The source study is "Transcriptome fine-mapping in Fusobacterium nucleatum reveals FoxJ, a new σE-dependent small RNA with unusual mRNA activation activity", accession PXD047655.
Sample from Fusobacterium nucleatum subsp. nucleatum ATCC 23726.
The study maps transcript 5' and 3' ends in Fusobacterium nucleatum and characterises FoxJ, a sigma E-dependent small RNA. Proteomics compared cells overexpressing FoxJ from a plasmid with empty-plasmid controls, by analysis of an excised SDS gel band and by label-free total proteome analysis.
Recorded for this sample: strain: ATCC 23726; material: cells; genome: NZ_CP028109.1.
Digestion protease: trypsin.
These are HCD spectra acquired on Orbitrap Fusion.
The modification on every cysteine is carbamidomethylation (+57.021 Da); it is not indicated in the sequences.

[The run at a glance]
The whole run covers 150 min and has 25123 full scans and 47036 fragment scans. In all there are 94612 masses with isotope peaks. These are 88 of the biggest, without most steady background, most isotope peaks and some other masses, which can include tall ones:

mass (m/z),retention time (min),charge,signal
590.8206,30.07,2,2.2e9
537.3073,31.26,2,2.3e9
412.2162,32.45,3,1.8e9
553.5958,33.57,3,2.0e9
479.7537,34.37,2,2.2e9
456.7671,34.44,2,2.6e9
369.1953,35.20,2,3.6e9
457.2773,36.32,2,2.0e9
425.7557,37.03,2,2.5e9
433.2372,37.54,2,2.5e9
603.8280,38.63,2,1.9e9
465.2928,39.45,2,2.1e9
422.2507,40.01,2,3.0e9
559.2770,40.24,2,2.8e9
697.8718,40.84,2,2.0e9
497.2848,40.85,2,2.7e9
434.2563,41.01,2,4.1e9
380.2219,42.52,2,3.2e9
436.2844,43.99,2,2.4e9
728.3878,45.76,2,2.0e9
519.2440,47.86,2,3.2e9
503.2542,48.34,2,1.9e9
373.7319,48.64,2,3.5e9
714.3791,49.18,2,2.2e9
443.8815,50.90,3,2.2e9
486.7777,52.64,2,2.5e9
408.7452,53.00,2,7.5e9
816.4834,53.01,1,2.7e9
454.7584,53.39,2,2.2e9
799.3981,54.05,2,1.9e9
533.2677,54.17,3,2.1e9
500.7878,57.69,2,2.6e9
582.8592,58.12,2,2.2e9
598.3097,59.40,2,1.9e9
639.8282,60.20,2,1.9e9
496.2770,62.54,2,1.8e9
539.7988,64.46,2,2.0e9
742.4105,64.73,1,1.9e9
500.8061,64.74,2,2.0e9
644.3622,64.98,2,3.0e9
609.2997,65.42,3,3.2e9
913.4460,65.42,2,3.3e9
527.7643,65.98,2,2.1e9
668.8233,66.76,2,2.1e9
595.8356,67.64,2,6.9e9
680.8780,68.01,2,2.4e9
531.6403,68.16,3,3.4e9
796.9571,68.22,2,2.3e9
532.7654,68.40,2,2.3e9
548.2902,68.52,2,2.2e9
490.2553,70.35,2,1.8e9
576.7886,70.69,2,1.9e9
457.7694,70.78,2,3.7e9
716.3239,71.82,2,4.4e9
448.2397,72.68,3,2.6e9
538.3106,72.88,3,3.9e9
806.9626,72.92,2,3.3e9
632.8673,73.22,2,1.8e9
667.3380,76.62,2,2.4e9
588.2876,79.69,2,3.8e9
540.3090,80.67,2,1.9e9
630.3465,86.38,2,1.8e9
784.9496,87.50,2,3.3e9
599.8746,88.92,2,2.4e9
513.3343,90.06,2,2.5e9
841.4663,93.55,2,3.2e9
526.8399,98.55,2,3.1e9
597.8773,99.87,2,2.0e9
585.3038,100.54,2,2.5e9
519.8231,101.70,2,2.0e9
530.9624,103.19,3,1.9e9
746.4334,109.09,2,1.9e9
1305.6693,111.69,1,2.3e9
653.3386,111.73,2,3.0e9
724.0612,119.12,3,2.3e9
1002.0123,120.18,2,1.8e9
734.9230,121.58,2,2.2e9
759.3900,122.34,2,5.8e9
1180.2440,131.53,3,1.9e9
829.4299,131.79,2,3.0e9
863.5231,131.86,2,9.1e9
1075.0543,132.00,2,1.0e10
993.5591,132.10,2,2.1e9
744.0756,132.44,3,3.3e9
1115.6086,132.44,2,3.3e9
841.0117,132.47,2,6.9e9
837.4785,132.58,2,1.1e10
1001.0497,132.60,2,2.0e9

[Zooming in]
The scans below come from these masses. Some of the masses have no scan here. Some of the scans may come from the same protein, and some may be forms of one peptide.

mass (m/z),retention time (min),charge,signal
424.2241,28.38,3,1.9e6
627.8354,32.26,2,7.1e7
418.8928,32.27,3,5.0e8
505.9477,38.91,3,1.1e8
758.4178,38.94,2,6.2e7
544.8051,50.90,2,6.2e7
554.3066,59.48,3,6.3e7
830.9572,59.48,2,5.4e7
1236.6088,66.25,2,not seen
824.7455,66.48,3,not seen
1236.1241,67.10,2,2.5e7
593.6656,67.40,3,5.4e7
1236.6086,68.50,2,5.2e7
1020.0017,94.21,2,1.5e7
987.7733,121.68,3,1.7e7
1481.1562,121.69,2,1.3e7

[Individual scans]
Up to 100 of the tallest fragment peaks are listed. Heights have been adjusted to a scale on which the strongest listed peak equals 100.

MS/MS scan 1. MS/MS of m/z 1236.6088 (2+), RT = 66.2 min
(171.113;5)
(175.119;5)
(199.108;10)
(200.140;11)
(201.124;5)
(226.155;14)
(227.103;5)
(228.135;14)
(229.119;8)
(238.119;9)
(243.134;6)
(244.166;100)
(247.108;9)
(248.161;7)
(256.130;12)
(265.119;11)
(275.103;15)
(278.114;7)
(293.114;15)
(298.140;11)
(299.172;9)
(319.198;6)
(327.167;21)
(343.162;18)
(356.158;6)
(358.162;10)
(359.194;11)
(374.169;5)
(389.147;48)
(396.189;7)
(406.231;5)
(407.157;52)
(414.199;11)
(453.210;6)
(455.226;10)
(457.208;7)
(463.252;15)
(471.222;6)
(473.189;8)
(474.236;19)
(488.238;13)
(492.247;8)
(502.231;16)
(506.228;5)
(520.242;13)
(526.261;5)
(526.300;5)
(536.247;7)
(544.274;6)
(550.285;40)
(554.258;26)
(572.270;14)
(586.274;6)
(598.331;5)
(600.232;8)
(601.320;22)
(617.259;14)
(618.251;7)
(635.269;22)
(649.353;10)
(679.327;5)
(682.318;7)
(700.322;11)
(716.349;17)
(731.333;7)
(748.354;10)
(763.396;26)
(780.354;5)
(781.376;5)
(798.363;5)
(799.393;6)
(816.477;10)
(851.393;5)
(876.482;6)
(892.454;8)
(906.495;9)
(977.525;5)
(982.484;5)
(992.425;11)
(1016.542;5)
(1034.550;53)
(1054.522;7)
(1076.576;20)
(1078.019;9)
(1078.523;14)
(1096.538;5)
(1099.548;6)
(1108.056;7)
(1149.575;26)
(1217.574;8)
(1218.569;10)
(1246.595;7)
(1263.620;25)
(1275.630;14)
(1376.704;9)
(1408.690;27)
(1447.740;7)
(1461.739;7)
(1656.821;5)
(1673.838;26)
Fragment annotation: [(248.161, "y2 +TK"), (319.198, "y3 +A"), (406.231, "y4 +S"), (463.252, "y5 +G"), (550.285, "y6 +S"), (649.353, "y7 +V"), (763.396, "y8 +N"), (876.482, "y9 +I"), (977.525, "y10 +T"), (1034.550, "y11 +G"), (1149.575, "y12 +N(+0.98)"), (1263.620, "y13 +N"), (1376.704, "y14 +I"), (1447.740, "y15 +A"), (1673.838, "y17 +PE"), (228.135, "b3 +GAV"), (799.393, "b10"), (1096.538, "b13 +PEA"), (1016.542, "y11-H2O"), (1246.595, "y13-NH3"), (1656.821, "y17-NH3"), (1078.523, "b13-H2O"), (200.140, "a3"), (238.119, "int PTG-H2O"), (256.130, "int PTG"), (298.140, "int PEA"), (299.172, "int AIN"), (327.167, "int PTGA"), (343.162, "int INN(+0.98)"), (414.199, "int AINN(+0.98)"), (471.222, "int PTGASG")]
Best hit: GAVPTGASGTPEAINN(+0.98)GTINVSGSATK
Estimated confidence: 0.99

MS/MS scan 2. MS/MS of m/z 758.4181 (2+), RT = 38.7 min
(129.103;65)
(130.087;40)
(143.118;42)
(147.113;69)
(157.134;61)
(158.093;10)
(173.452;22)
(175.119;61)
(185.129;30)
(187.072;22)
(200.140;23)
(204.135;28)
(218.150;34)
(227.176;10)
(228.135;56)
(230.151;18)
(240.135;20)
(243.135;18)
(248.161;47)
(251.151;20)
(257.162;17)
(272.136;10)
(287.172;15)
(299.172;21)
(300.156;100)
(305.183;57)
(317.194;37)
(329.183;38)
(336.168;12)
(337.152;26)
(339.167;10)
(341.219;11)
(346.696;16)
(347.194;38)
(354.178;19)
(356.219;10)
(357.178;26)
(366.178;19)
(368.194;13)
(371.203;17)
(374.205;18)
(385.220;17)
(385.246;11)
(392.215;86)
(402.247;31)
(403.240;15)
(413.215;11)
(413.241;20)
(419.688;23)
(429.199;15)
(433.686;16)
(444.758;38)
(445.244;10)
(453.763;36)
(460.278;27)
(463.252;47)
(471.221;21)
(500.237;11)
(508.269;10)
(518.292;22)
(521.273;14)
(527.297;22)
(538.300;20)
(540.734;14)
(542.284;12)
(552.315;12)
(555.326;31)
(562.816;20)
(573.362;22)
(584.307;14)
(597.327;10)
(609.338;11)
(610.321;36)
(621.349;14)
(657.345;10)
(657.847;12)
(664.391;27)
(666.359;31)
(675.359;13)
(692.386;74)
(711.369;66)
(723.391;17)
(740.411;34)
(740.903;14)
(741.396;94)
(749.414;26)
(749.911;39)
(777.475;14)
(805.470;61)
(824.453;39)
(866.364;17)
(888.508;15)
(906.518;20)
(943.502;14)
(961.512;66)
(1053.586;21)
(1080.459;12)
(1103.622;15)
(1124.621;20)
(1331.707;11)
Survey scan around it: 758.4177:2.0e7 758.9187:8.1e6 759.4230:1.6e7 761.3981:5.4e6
Fragment annotation: [(147.113, "y1 +K"), (248.161, "y2 +T"), (305.183, "y3 +G"), (392.215, "y4 +S"), (463.252, "y5 +A"), (610.321, "y6 +F"), (711.369, "y7 +T"), (824.453, "y8 +I"), (961.512, "y9 +H"), (1103.622, "y10 +K(+14.02)"), (552.315, "y10(2+)"), (609.338, "y11(2+) +N"), (1331.707, "y12 +N"), (666.359, "y12(2+)"), (185.129, "b2 +AI"), (299.172, "b3 +N"), (413.215, "b4 +N"), (555.326, "b5 +K(+14.02)"), (692.386, "b6 +H"), (805.470, "b7 +I"), (403.240, "b7(2+)"), (906.518, "b8 +T"), (453.763, "b8(2+)"), (1053.586, "b9 +F"), (527.297, "b9(2+)"), (1124.621, "b10 +A"), (562.816, "b10(2+)"), (129.103, "y1-H2O"), (130.087, "y1-NH3"), (230.151, "y2-H2O"), (287.172, "y3-H2O"), (374.205, "y4-H2O"), (445.244, "y5-H2O"), (943.502, "y9-H2O"), (657.847, "y12-NH3(2+)"), (538.300, "b5-NH3"), (675.359, "b6-NH3"), (888.508, "b8-H2O"), (444.758, "b8-H2O(2+)"), (518.292, "b9-H2O(2+)"), (597.327, "b11-H2O(2+)"), (157.134, "a2"), (385.220, "a4"), (664.391, "a6"), (777.475, "a7"), (749.414, "precursor-H2O(2+)"), (749.911, "precursor-NH3(2+)"), (200.140, "int IN-CO"), (228.135, "int IN"), (251.151, "int HI"), (257.162, "int NK(+14.02)"), (371.203, "int NNK(+14.02)")]
Best hit: AINNK(+14.02)HITFASGTK
Estimated confidence: 0.90

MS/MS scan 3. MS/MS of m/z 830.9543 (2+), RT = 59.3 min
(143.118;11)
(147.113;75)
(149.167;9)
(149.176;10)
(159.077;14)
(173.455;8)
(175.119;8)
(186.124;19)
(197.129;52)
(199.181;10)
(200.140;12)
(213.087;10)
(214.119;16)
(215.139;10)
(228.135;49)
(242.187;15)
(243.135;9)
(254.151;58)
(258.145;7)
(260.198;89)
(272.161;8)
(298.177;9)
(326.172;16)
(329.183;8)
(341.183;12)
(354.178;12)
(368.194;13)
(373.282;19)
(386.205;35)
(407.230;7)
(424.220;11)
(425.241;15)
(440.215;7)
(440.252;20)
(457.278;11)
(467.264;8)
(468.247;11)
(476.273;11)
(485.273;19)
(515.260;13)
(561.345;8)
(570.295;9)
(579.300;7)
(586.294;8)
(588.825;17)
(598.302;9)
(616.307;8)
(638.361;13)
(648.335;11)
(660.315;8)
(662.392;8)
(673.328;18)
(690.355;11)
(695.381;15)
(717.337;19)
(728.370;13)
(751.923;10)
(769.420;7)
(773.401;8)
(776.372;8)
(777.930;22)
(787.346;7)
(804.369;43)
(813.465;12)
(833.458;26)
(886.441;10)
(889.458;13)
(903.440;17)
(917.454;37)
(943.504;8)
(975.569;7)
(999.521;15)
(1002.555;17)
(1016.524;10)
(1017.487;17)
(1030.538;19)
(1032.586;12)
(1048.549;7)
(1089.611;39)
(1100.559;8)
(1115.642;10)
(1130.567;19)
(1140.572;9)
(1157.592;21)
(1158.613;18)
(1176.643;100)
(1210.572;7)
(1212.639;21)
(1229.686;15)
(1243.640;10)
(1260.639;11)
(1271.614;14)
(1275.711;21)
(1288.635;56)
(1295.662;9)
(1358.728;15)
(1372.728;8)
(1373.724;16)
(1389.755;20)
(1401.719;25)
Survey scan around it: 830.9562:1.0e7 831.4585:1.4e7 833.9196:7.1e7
Fragment annotation: [(147.113, "y1 +K"), (260.198, "y2 +L"), (373.282, "y3 +I"), (561.345, "y5 +GM"), (662.392, "y6 +T"), (833.458, "y8 +GN"), (975.569, "y9 +K(+14.02)"), (1032.586, "y10 +G"), (1089.611, "y11 +G"), (1176.643, "y12 +S"), (588.825, "y12(2+)"), (1275.711, "y13 +V"), (638.361, "y13(2+)"), (1389.755, "y14 +N"), (695.381, "y14(2+)"), (751.923, "y15(2+) +I"), (159.077, "b2 +GT"), (272.161, "b3 +I"), (386.205, "b4 +N"), (485.273, "b5 +V"), (999.521, "b11"), (1157.592, "b13 +TG"), (579.300, "b13(2+)"), (1288.635, "b14 +M"), (1401.719, "b15 +I"), (242.187, "y2-H2O"), (1372.728, "y14-NH3"), (254.151, "b3-H2O"), (368.194, "b4-H2O"), (467.264, "b5-H2O"), (468.247, "b5-NH3"), (1140.572, "b13-NH3"), (570.295, "b13-H2O(2+)"), (1271.614, "b14-NH3"), (457.278, "a5"), (1260.639, "a14"), (1373.724, "a15"), (186.124, "int NV-CO"), (197.129, "int TI-H2O"), (200.140, "int GK(+14.02)"), (214.119, "int NV"), (215.139, "int TI"), (228.135, "int IN"), (329.183, "int TIN")]
Best hit: GTINVSGGK(+14.02)GNTGMILK
Estimated confidence: 0.90

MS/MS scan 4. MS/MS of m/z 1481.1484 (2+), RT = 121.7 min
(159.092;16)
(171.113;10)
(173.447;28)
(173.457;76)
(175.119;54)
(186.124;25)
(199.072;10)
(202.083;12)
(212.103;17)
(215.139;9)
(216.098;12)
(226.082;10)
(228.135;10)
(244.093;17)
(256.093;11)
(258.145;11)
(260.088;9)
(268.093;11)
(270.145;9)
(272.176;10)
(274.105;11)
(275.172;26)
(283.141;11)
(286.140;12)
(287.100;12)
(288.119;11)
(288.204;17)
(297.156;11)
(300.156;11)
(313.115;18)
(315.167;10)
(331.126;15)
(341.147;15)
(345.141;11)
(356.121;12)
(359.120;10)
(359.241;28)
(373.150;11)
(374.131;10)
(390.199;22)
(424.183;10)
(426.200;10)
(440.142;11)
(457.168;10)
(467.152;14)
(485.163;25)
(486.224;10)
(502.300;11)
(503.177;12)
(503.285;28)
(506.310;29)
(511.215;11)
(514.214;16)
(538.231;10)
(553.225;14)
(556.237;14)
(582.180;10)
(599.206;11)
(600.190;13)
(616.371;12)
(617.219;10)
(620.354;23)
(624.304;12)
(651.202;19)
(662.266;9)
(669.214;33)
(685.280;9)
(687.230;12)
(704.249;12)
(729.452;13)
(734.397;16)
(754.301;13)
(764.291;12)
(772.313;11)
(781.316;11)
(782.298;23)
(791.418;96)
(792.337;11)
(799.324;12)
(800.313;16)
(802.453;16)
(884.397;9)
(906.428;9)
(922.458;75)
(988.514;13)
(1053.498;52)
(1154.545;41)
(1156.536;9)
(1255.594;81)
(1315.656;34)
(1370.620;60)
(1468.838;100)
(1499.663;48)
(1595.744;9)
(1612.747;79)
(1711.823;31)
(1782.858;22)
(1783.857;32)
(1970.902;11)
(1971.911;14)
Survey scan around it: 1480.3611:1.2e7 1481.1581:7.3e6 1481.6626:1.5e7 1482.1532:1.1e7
Fragment annotation: [(175.119, "y1 +R"), (288.204, "y2 +I"), (359.241, "y3 +A"), (506.310, "y4 +F"), (620.354, "y5 +N"), (734.397, "y6 +N"), (791.418, "y7 +G"), (922.458, "y8 +M"), (1053.498, "y9 +M"), (1154.545, "y10 +T"), (1255.594, "y11 +T"), (1370.620, "y12 +D"), (1499.663, "y13 +E"), (1612.747, "y14 +L"), (1711.823, "y15 +V"), (1782.858, "y16 +A"), (1970.902, "y18 +GM"), (287.100, "b4"), (374.131, "b5 +S"), (503.177, "b6 +E"), (617.219, "b7 +N"), (704.249, "b8 +S"), (356.121, "b5-H2O"), (485.163, "b6-H2O"), (599.206, "b7-H2O"), (600.190, "b7-NH3"), (687.230, "b8-NH3"), (799.324, "b9-H2O"), (800.313, "b9-NH3"), (202.083, "a3"), (171.113, "int AV"), (216.098, "int EN-CO"), (226.082, "int EN-H2O"), (244.093, "int EN"), (256.093, "int GSE-H2O"), (260.088, "int DGS"), (274.105, "int GSE"), (297.156, "int NSL-H2O"), (313.115, "int SEN-H2O"), (315.167, "int NSL"), (331.126, "int SEN"), (1783.857, "y16+i"), (1971.911, "y18+i")]
Best hit: GGDGSENSLSSGMAVLEDTTMMGNNFAIR
Estimated confidence: 0.90

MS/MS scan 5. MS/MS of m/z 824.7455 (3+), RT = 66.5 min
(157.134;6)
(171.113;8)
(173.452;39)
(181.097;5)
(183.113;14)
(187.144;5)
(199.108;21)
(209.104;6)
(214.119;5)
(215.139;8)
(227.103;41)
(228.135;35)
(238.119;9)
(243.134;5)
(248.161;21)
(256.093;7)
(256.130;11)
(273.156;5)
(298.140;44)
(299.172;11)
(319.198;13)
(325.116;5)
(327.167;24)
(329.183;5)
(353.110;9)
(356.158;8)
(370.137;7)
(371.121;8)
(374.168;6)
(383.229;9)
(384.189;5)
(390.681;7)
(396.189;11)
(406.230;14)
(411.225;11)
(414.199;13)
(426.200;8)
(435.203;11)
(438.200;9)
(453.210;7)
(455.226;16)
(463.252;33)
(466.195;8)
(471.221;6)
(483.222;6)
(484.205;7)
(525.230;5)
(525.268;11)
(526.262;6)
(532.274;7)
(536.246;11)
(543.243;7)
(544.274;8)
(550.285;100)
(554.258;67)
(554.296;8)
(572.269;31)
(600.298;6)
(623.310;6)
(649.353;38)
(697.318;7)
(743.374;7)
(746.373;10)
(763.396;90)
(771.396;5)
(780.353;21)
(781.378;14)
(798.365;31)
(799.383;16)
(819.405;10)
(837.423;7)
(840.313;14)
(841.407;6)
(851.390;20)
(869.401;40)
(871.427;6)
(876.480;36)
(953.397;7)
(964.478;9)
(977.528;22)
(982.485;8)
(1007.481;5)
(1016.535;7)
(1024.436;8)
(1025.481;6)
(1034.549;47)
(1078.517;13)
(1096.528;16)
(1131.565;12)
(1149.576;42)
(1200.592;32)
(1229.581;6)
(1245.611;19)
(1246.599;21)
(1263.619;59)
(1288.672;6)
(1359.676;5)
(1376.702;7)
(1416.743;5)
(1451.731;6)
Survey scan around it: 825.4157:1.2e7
The same neutral mass as scan 1, in a different charge state and at about the same time. Recurring here: that scan's y7, y8, y9, y10, y11, y12, y13 and y14.
Fragment annotation: [(248.161, "y2 +TK"), (319.198, "y3 +A"), (406.230, "y4 +S"), (463.252, "y5 +G"), (550.285, "y6 +S"), (649.353, "y7 +V"), (763.396, "y8 +N"), (876.480, "y9 +I"), (977.528, "y10 +T"), (1034.549, "y11 +G"), (1149.576, "y12 +N(+0.98)"), (1263.619, "y13 +N"), (1376.702, "y14 +I"), (837.423, "y17(2+) +PEA"), (228.135, "b3 +GAV"), (554.296, "b7"), (1096.528, "b13"), (532.274, "y6-H2O"), (746.373, "y8-NH3"), (1016.535, "y11-H2O"), (1131.565, "y12-H2O"), (1245.611, "y13-H2O"), (1246.599, "y13-NH3"), (1359.676, "y14-NH3"), (623.310, "b8-H2O"), (781.378, "b10-H2O"), (1007.481, "b12-H2O"), (1078.517, "b13-H2O"), (171.113, "int AV"), (181.097, "int PT-H2O"), (187.144, "int TI-CO"), (199.108, "int PT"), (214.119, "int NV"), (215.139, "int TI"), (227.103, "int PE"), (238.119, "int PTG-H2O"), (256.130, "int PTG"), (298.140, "int PEA"), (299.172, "int AIN"), (327.167, "int PTGA"), (329.183, "int TIN"), (411.225, "int PEAI"), (414.199, "int AINN(+0.98)"), (471.221, "int PTGASG"), (525.268, "int PEAIN")]
Best hit: GAVPTGASGTPEAINN(+0.98)GTINVSGSATK
Estimated confidence: 0.99

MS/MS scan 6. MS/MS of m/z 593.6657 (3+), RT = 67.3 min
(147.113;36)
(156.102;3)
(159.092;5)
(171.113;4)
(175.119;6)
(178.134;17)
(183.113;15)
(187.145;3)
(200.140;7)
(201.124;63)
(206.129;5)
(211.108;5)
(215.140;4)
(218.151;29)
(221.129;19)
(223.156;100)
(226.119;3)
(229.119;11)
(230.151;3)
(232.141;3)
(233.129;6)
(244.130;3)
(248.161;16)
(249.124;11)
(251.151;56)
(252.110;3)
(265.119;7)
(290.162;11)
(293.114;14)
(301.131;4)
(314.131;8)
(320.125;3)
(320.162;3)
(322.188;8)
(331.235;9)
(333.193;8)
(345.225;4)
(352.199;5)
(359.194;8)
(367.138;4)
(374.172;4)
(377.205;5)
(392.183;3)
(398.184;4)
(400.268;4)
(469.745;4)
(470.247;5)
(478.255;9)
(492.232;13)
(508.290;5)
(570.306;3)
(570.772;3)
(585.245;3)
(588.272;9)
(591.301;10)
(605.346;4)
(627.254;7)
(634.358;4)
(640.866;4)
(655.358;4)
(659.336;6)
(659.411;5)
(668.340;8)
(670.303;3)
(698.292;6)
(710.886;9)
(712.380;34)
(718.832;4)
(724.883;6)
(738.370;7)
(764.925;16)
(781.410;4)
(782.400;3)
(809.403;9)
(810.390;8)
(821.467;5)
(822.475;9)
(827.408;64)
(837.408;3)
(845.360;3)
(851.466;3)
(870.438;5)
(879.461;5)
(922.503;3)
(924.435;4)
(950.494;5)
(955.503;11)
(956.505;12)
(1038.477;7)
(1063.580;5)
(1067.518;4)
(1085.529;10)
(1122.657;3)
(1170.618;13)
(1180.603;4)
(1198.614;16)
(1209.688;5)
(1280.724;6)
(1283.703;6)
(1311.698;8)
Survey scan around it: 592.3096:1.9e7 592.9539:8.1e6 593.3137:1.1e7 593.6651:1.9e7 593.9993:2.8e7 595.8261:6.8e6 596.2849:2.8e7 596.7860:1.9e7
Fragment annotation: [(147.113, "y1 +K"), (218.151, "y2 +A"), (331.235, "y3 +L"), (659.411, "y7"), (822.475, "y8 +Y"), (1122.657, "y11 +GTK(+14.02)"), (1209.688, "y12 +S"), (605.346, "y12(2+)"), (1280.724, "y13 +A"), (640.866, "y13(2+)"), (764.925, "y15(2+) +TF"), (821.467, "y16(2+) +I"), (251.151, "b2 +HI"), (352.199, "b3 +T"), (570.306, "b5 +FA"), (668.340, "b13(2+)"), (724.883, "b14(2+) +L"), (200.140, "y2-H2O"), (201.124, "y2-NH3"), (659.336, "b13-H2O(2+)"), (223.156, "a2"), (320.162, "int TFA")]
Best hit: HITFASGTK(+14.02)YGTGLLAK
Estimated confidence: 0.85

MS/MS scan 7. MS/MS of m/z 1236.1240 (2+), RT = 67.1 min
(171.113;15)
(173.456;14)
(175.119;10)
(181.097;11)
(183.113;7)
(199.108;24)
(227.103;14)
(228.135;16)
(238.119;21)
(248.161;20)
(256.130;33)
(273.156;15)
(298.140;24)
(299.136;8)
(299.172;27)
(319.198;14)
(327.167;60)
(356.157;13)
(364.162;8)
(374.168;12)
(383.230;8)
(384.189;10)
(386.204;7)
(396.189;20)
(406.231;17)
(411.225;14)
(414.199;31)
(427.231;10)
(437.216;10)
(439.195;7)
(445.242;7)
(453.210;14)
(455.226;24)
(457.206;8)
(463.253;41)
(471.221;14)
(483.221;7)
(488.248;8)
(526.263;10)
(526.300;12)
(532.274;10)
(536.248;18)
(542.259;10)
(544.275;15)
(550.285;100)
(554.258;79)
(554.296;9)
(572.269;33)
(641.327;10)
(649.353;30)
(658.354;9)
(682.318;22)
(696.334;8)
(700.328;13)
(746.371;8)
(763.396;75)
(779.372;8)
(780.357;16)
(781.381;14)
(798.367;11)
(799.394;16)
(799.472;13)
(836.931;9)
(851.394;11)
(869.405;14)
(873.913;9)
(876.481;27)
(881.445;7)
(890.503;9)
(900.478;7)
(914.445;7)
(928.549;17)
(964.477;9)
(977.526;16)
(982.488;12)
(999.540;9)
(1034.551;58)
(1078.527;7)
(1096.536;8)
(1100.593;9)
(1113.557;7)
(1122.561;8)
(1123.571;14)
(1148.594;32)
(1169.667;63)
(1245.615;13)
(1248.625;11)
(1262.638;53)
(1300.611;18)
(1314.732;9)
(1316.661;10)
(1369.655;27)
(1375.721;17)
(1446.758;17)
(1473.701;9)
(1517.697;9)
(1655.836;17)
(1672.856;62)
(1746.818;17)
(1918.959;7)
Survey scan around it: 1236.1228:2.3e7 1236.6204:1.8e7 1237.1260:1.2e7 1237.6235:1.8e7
Against scan 1, the neutral mass is about 0.97 Da lighter. Shared peaks include scan 1's y4, y5, y6, y7, y8, y9, y10 and y11. Moved by the same mass: scan 1's y12 to 1148.594, y13 to 1262.638, y14 to 1375.721, y15 to 1446.758, y17 to 1672.856.
Fragment annotation: [(248.161, "y2 +TK"), (319.198, "y3 +A"), (406.231, "y4 +S"), (463.253, "y5 +G"), (550.285, "y6 +S"), (649.353, "y7 +V"), (763.396, "y8 +N"), (876.481, "y9 +I"), (977.526, "y10 +T"), (1034.551, "y11 +G"), (1148.594, "y12 +N"), (1262.638, "y13 +N"), (1375.721, "y14 +I"), (1446.758, "y15 +A"), (1672.856, "y17 +PE"), (836.931, "y17(2+)"), (1122.561, "y24(2+)"), (228.135, "b3 +GAV"), (554.296, "b7"), (641.327, "b8 +S"), (799.394, "b10 +GT"), (1096.536, "b13 +PEA"), (445.242, "y5-H2O"), (532.274, "y6-H2O"), (746.371, "y8-NH3"), (1245.615, "y13-NH3"), (1655.836, "y17-NH3"), (1113.557, "y24-H2O(2+)"), (781.381, "b10-H2O"), (1078.527, "b13-H2O"), (526.300, "a7"), (171.113, "int AV"), (181.097, "int PT-H2O"), (199.108, "int PT"), (227.103, "int PE"), (238.119, "int PTG-H2O"), (256.130, "int PTG"), (298.140, "int PEA"), (299.172, "int AIN"), (327.167, "int PTGA"), (386.204, "int NGTI"), (411.225, "int PEAI"), (414.199, "int PTGAS"), (471.221, "int PTGASG")]
Best hit: GAVPTGASGTPEAINNGTINVSGSATK
Estimated confidence: 0.99

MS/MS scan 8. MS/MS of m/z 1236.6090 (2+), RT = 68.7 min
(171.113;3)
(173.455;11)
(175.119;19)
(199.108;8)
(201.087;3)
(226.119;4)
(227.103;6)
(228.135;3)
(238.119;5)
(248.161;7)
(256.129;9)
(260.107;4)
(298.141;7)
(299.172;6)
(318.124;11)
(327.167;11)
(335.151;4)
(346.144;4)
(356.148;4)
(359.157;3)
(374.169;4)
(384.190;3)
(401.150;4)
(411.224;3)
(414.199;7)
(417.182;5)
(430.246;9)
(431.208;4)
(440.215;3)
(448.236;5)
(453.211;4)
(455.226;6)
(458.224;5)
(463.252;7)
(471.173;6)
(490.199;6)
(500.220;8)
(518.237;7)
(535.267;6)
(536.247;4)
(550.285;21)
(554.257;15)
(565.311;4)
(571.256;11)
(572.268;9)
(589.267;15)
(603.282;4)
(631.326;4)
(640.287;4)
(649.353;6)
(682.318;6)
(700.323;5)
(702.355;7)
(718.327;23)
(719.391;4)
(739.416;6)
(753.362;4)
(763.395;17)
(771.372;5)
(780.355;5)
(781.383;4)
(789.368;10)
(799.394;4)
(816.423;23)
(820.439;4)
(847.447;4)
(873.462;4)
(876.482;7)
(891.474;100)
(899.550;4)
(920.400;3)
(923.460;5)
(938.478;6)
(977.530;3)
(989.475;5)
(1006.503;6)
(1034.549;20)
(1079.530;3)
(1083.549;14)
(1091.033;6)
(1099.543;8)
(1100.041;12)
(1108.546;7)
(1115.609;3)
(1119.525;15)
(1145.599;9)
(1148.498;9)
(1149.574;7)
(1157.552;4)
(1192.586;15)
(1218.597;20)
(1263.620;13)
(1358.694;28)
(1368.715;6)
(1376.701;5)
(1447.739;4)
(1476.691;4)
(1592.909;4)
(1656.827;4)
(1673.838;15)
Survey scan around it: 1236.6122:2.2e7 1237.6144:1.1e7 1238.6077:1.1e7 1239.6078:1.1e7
Same precursor as scan 1, but 2 min later. Recurring here: that scan's y9, y10, y11, y12, y13, y14, y15 and y17.
Fragment annotation: [(248.161, "y2 +TK"), (463.252, "y5 +GSA"), (550.285, "y6 +S"), (649.353, "y7 +V"), (763.395, "y8 +N"), (876.482, "y9 +I"), (977.530, "y10 +T"), (1034.549, "y11 +G"), (1149.574, "y12 +N(+0.98)"), (1263.620, "y13 +N"), (1376.701, "y14 +I"), (1447.739, "y15 +A"), (1673.838, "y17 +PE"), (228.135, "b3 +GAV"), (799.394, "b10"), (1358.694, "y14-H2O"), (781.383, "b10-H2O"), (238.119, "int PTG-H2O"), (256.129, "int PTG"), (298.141, "int PEA"), (299.172, "int AIN"), (327.167, "int PTGA"), (411.224, "int PEAI"), (414.199, "int AINN(+0.98)")]
Best hit: GAVPTGASGTPEAINN(+0.98)GTINVSGSATK
Estimated confidence: 0.99

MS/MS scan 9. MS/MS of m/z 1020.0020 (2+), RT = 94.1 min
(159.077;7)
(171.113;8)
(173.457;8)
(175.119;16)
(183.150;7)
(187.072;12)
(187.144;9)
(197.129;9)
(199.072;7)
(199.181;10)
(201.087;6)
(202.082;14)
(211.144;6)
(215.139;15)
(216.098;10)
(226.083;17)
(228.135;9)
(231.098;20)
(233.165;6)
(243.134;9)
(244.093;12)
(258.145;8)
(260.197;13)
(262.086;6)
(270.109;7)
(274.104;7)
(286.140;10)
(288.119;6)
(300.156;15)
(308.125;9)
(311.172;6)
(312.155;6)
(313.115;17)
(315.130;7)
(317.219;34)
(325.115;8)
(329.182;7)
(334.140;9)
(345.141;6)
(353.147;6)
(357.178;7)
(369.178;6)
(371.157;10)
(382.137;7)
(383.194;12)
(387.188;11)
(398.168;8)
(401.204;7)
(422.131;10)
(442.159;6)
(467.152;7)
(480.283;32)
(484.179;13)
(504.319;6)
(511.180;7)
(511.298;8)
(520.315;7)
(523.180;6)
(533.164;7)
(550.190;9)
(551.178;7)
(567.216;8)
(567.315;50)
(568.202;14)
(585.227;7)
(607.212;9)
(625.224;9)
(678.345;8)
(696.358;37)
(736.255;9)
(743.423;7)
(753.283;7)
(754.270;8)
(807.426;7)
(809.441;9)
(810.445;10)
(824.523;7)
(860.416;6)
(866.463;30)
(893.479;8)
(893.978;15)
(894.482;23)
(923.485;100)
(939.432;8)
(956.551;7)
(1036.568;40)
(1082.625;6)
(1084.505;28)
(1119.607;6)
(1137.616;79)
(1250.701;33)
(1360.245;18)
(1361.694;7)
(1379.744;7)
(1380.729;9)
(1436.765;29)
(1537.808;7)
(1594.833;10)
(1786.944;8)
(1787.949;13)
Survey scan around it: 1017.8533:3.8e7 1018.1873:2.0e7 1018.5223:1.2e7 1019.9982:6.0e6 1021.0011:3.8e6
Fragment annotation: [(260.197, "y2 +LK"), (317.219, "y3 +G"), (480.283, "y4 +Y"), (567.315, "y5 +S"), (696.358, "y6 +E"), (809.441, "y7 +I"), (866.463, "y8 +G"), (923.485, "y9 +G"), (1036.568, "y10 +L"), (1137.616, "y11 +T"), (1250.701, "y12 +I"), (1379.744, "y13 +E"), (1436.765, "y14 +G"), (1537.808, "y15 +T"), (1594.833, "y16 +G"), (244.093, "b2 +EN"), (678.345, "y6-H2O"), (1119.607, "y11-H2O"), (226.083, "b2-H2O"), (313.115, "b3-H2O"), (484.179, "b5-H2O"), (585.227, "b6-H2O"), (216.098, "a2"), (159.077, "int GT"), (171.113, "int LG"), (187.072, "int GE"), (187.144, "int IT-CO"), (197.129, "int IT-H2O"), (202.082, "int NS"), (215.139, "int IT"), (228.135, "int LGG"), (243.134, "int EI"), (270.109, "int TGE-H2O"), (288.119, "int TGE"), (300.156, "int GEI"), (308.125, "int SYG"), (329.182, "int TLGG"), (345.141, "int GTGE"), (357.178, "int GGIE"), (387.188, "int GIES"), (401.204, "int TGEI")]
Best hit: ENSNGTGEITLGGIESYGLK
Estimated confidence: 0.99

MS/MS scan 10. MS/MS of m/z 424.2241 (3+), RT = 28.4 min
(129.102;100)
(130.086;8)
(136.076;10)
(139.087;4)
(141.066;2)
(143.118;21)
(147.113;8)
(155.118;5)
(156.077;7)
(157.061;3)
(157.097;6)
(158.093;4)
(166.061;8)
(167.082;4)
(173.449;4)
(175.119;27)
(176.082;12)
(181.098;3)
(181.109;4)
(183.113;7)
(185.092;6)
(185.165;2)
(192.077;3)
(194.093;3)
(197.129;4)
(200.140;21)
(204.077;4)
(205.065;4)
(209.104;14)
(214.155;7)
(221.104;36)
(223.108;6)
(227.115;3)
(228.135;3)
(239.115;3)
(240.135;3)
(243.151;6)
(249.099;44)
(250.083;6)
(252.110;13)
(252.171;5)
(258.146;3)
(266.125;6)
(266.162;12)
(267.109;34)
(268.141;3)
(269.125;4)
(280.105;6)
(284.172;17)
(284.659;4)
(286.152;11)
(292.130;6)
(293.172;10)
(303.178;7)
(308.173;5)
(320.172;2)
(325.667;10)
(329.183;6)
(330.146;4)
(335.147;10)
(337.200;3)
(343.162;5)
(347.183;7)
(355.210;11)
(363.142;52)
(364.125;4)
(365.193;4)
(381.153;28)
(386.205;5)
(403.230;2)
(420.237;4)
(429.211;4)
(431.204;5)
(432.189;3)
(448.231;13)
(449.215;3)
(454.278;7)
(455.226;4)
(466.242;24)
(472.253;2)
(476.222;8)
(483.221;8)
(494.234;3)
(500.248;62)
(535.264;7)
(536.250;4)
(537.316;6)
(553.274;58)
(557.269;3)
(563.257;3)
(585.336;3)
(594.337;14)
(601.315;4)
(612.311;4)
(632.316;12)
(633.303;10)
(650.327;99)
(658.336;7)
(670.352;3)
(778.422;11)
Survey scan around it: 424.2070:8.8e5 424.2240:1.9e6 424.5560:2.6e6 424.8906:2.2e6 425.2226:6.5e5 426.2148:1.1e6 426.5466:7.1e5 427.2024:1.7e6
Fragment annotation: none
Best hit: not identified

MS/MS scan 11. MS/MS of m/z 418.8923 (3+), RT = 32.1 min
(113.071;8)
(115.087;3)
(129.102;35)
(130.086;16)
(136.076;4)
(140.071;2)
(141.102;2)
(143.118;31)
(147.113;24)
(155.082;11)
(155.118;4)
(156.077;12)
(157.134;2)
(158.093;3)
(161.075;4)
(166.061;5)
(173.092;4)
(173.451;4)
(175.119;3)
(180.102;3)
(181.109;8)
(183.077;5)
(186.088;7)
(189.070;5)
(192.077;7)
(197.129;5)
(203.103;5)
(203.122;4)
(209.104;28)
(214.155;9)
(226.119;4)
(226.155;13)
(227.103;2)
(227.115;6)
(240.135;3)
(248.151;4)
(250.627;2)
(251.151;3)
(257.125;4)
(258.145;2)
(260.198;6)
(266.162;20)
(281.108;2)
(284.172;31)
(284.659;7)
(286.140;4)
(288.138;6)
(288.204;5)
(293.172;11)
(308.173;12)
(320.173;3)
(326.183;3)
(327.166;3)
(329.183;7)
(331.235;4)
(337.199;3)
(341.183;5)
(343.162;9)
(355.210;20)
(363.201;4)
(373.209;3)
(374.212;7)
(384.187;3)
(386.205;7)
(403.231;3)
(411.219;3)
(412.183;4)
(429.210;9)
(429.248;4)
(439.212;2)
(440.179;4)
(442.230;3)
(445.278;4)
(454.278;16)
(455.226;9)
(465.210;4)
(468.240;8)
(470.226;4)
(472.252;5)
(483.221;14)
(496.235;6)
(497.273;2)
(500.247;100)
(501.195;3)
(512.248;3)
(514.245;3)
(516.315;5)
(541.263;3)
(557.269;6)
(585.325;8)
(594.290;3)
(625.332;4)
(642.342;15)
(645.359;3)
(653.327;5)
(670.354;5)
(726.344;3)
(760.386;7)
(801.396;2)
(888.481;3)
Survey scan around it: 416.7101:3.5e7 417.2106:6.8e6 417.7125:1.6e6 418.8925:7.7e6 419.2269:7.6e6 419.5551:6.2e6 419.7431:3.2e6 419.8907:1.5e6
Fragment annotation: [(147.113, "y1 +K"), (284.172, "y2 +H"), (355.210, "y3 +A"), (454.278, "y4 +V"), (585.325, "y5 +M"), (642.342, "y6 +G"), (214.155, "b2 +AK(+14.02)"), (329.183, "b3 +D"), (386.205, "b4 +G"), (500.247, "b5 +N"), (250.627, "b5(2+)"), (670.354, "b7 +IG"), (801.396, "b8 +M"), (129.102, "y1-H2O"), (130.086, "y1-NH3"), (266.162, "y2-H2O"), (337.199, "y3-H2O"), (197.129, "b2-NH3"), (483.221, "b5-NH3"), (653.327, "b7-NH3"), (327.166, "b7-NH3(2+)"), (472.252, "a5"), (288.138, "int GMV"), (308.173, "int VAH"), (429.210, "int K(+14.02)DGN"), (439.212, "int MVAH")]
Best hit: AK(+14.02)DGNIGMVAHK
Estimated confidence: 0.85

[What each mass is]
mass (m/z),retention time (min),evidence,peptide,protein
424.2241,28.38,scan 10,unlabelled,-
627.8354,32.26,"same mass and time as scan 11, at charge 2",AK(+14.02)DGNIGMVAHK,Autotransporter beta-domain protein (D5RDJ8)
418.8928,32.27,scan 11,AK(+14.02)DGNIGMVAHK,Autotransporter beta-domain protein (D5RDJ8)
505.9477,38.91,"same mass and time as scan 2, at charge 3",AINNK(+14.02)HITFASGTK,Autotransporter beta-domain protein (D5RDJ8)
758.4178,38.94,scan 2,AINNK(+14.02)HITFASGTK,Autotransporter beta-domain protein (D5RDJ8)
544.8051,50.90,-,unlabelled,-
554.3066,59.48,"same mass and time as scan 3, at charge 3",GTINVSGGK(+14.02)GNTGMILK,Autotransporter beta-domain protein (D5RDJ8)
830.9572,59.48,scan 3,GTINVSGGK(+14.02)GNTGMILK,Autotransporter beta-domain protein (D5RDJ8)
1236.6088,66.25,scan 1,GAVPTGASGTPEAINN(+0.98)GTINVSGSATK,Autotransporter beta-domain protein (D5RDJ8)
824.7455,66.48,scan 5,GAVPTGASGTPEAINN(+0.98)GTINVSGSATK,Autotransporter beta-domain protein (D5RDJ8)
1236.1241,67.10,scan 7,GAVPTGASGTPEAINNGTINVSGSATK,Autotransporter beta-domain protein (D5RDJ8)
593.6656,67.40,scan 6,HITFASGTK(+14.02)YGTGLLAK,Autotransporter beta-domain protein (D5RDJ8)
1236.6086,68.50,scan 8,GAVPTGASGTPEAINN(+0.98)GTINVSGSATK,Autotransporter beta-domain protein (D5RDJ8)
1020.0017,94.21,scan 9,ENSNGTGEITLGGIESYGLK,Autotransporter beta-domain protein (D5RDJ8)
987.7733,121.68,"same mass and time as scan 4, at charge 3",GGDGSENSLSSGMAVLEDTTMMGNNFAIR,Autotransporter beta-domain protein (D5RDJ8)
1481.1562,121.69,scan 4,GGDGSENSLSSGMAVLEDTTMMGNNFAIR,Autotransporter beta-domain protein (D5RDJ8)

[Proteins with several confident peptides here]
- Scans 1, 2, 3, 4, 5, 6, 7, 8, 9 and 11: 7 peptides of Autotransporter beta-domain protein (HMPREF0397_1283, D5RDJ8). These scans cover residues 559-578, 604-632, 642-658, 688-726 and 730-751 of its 2368 residues.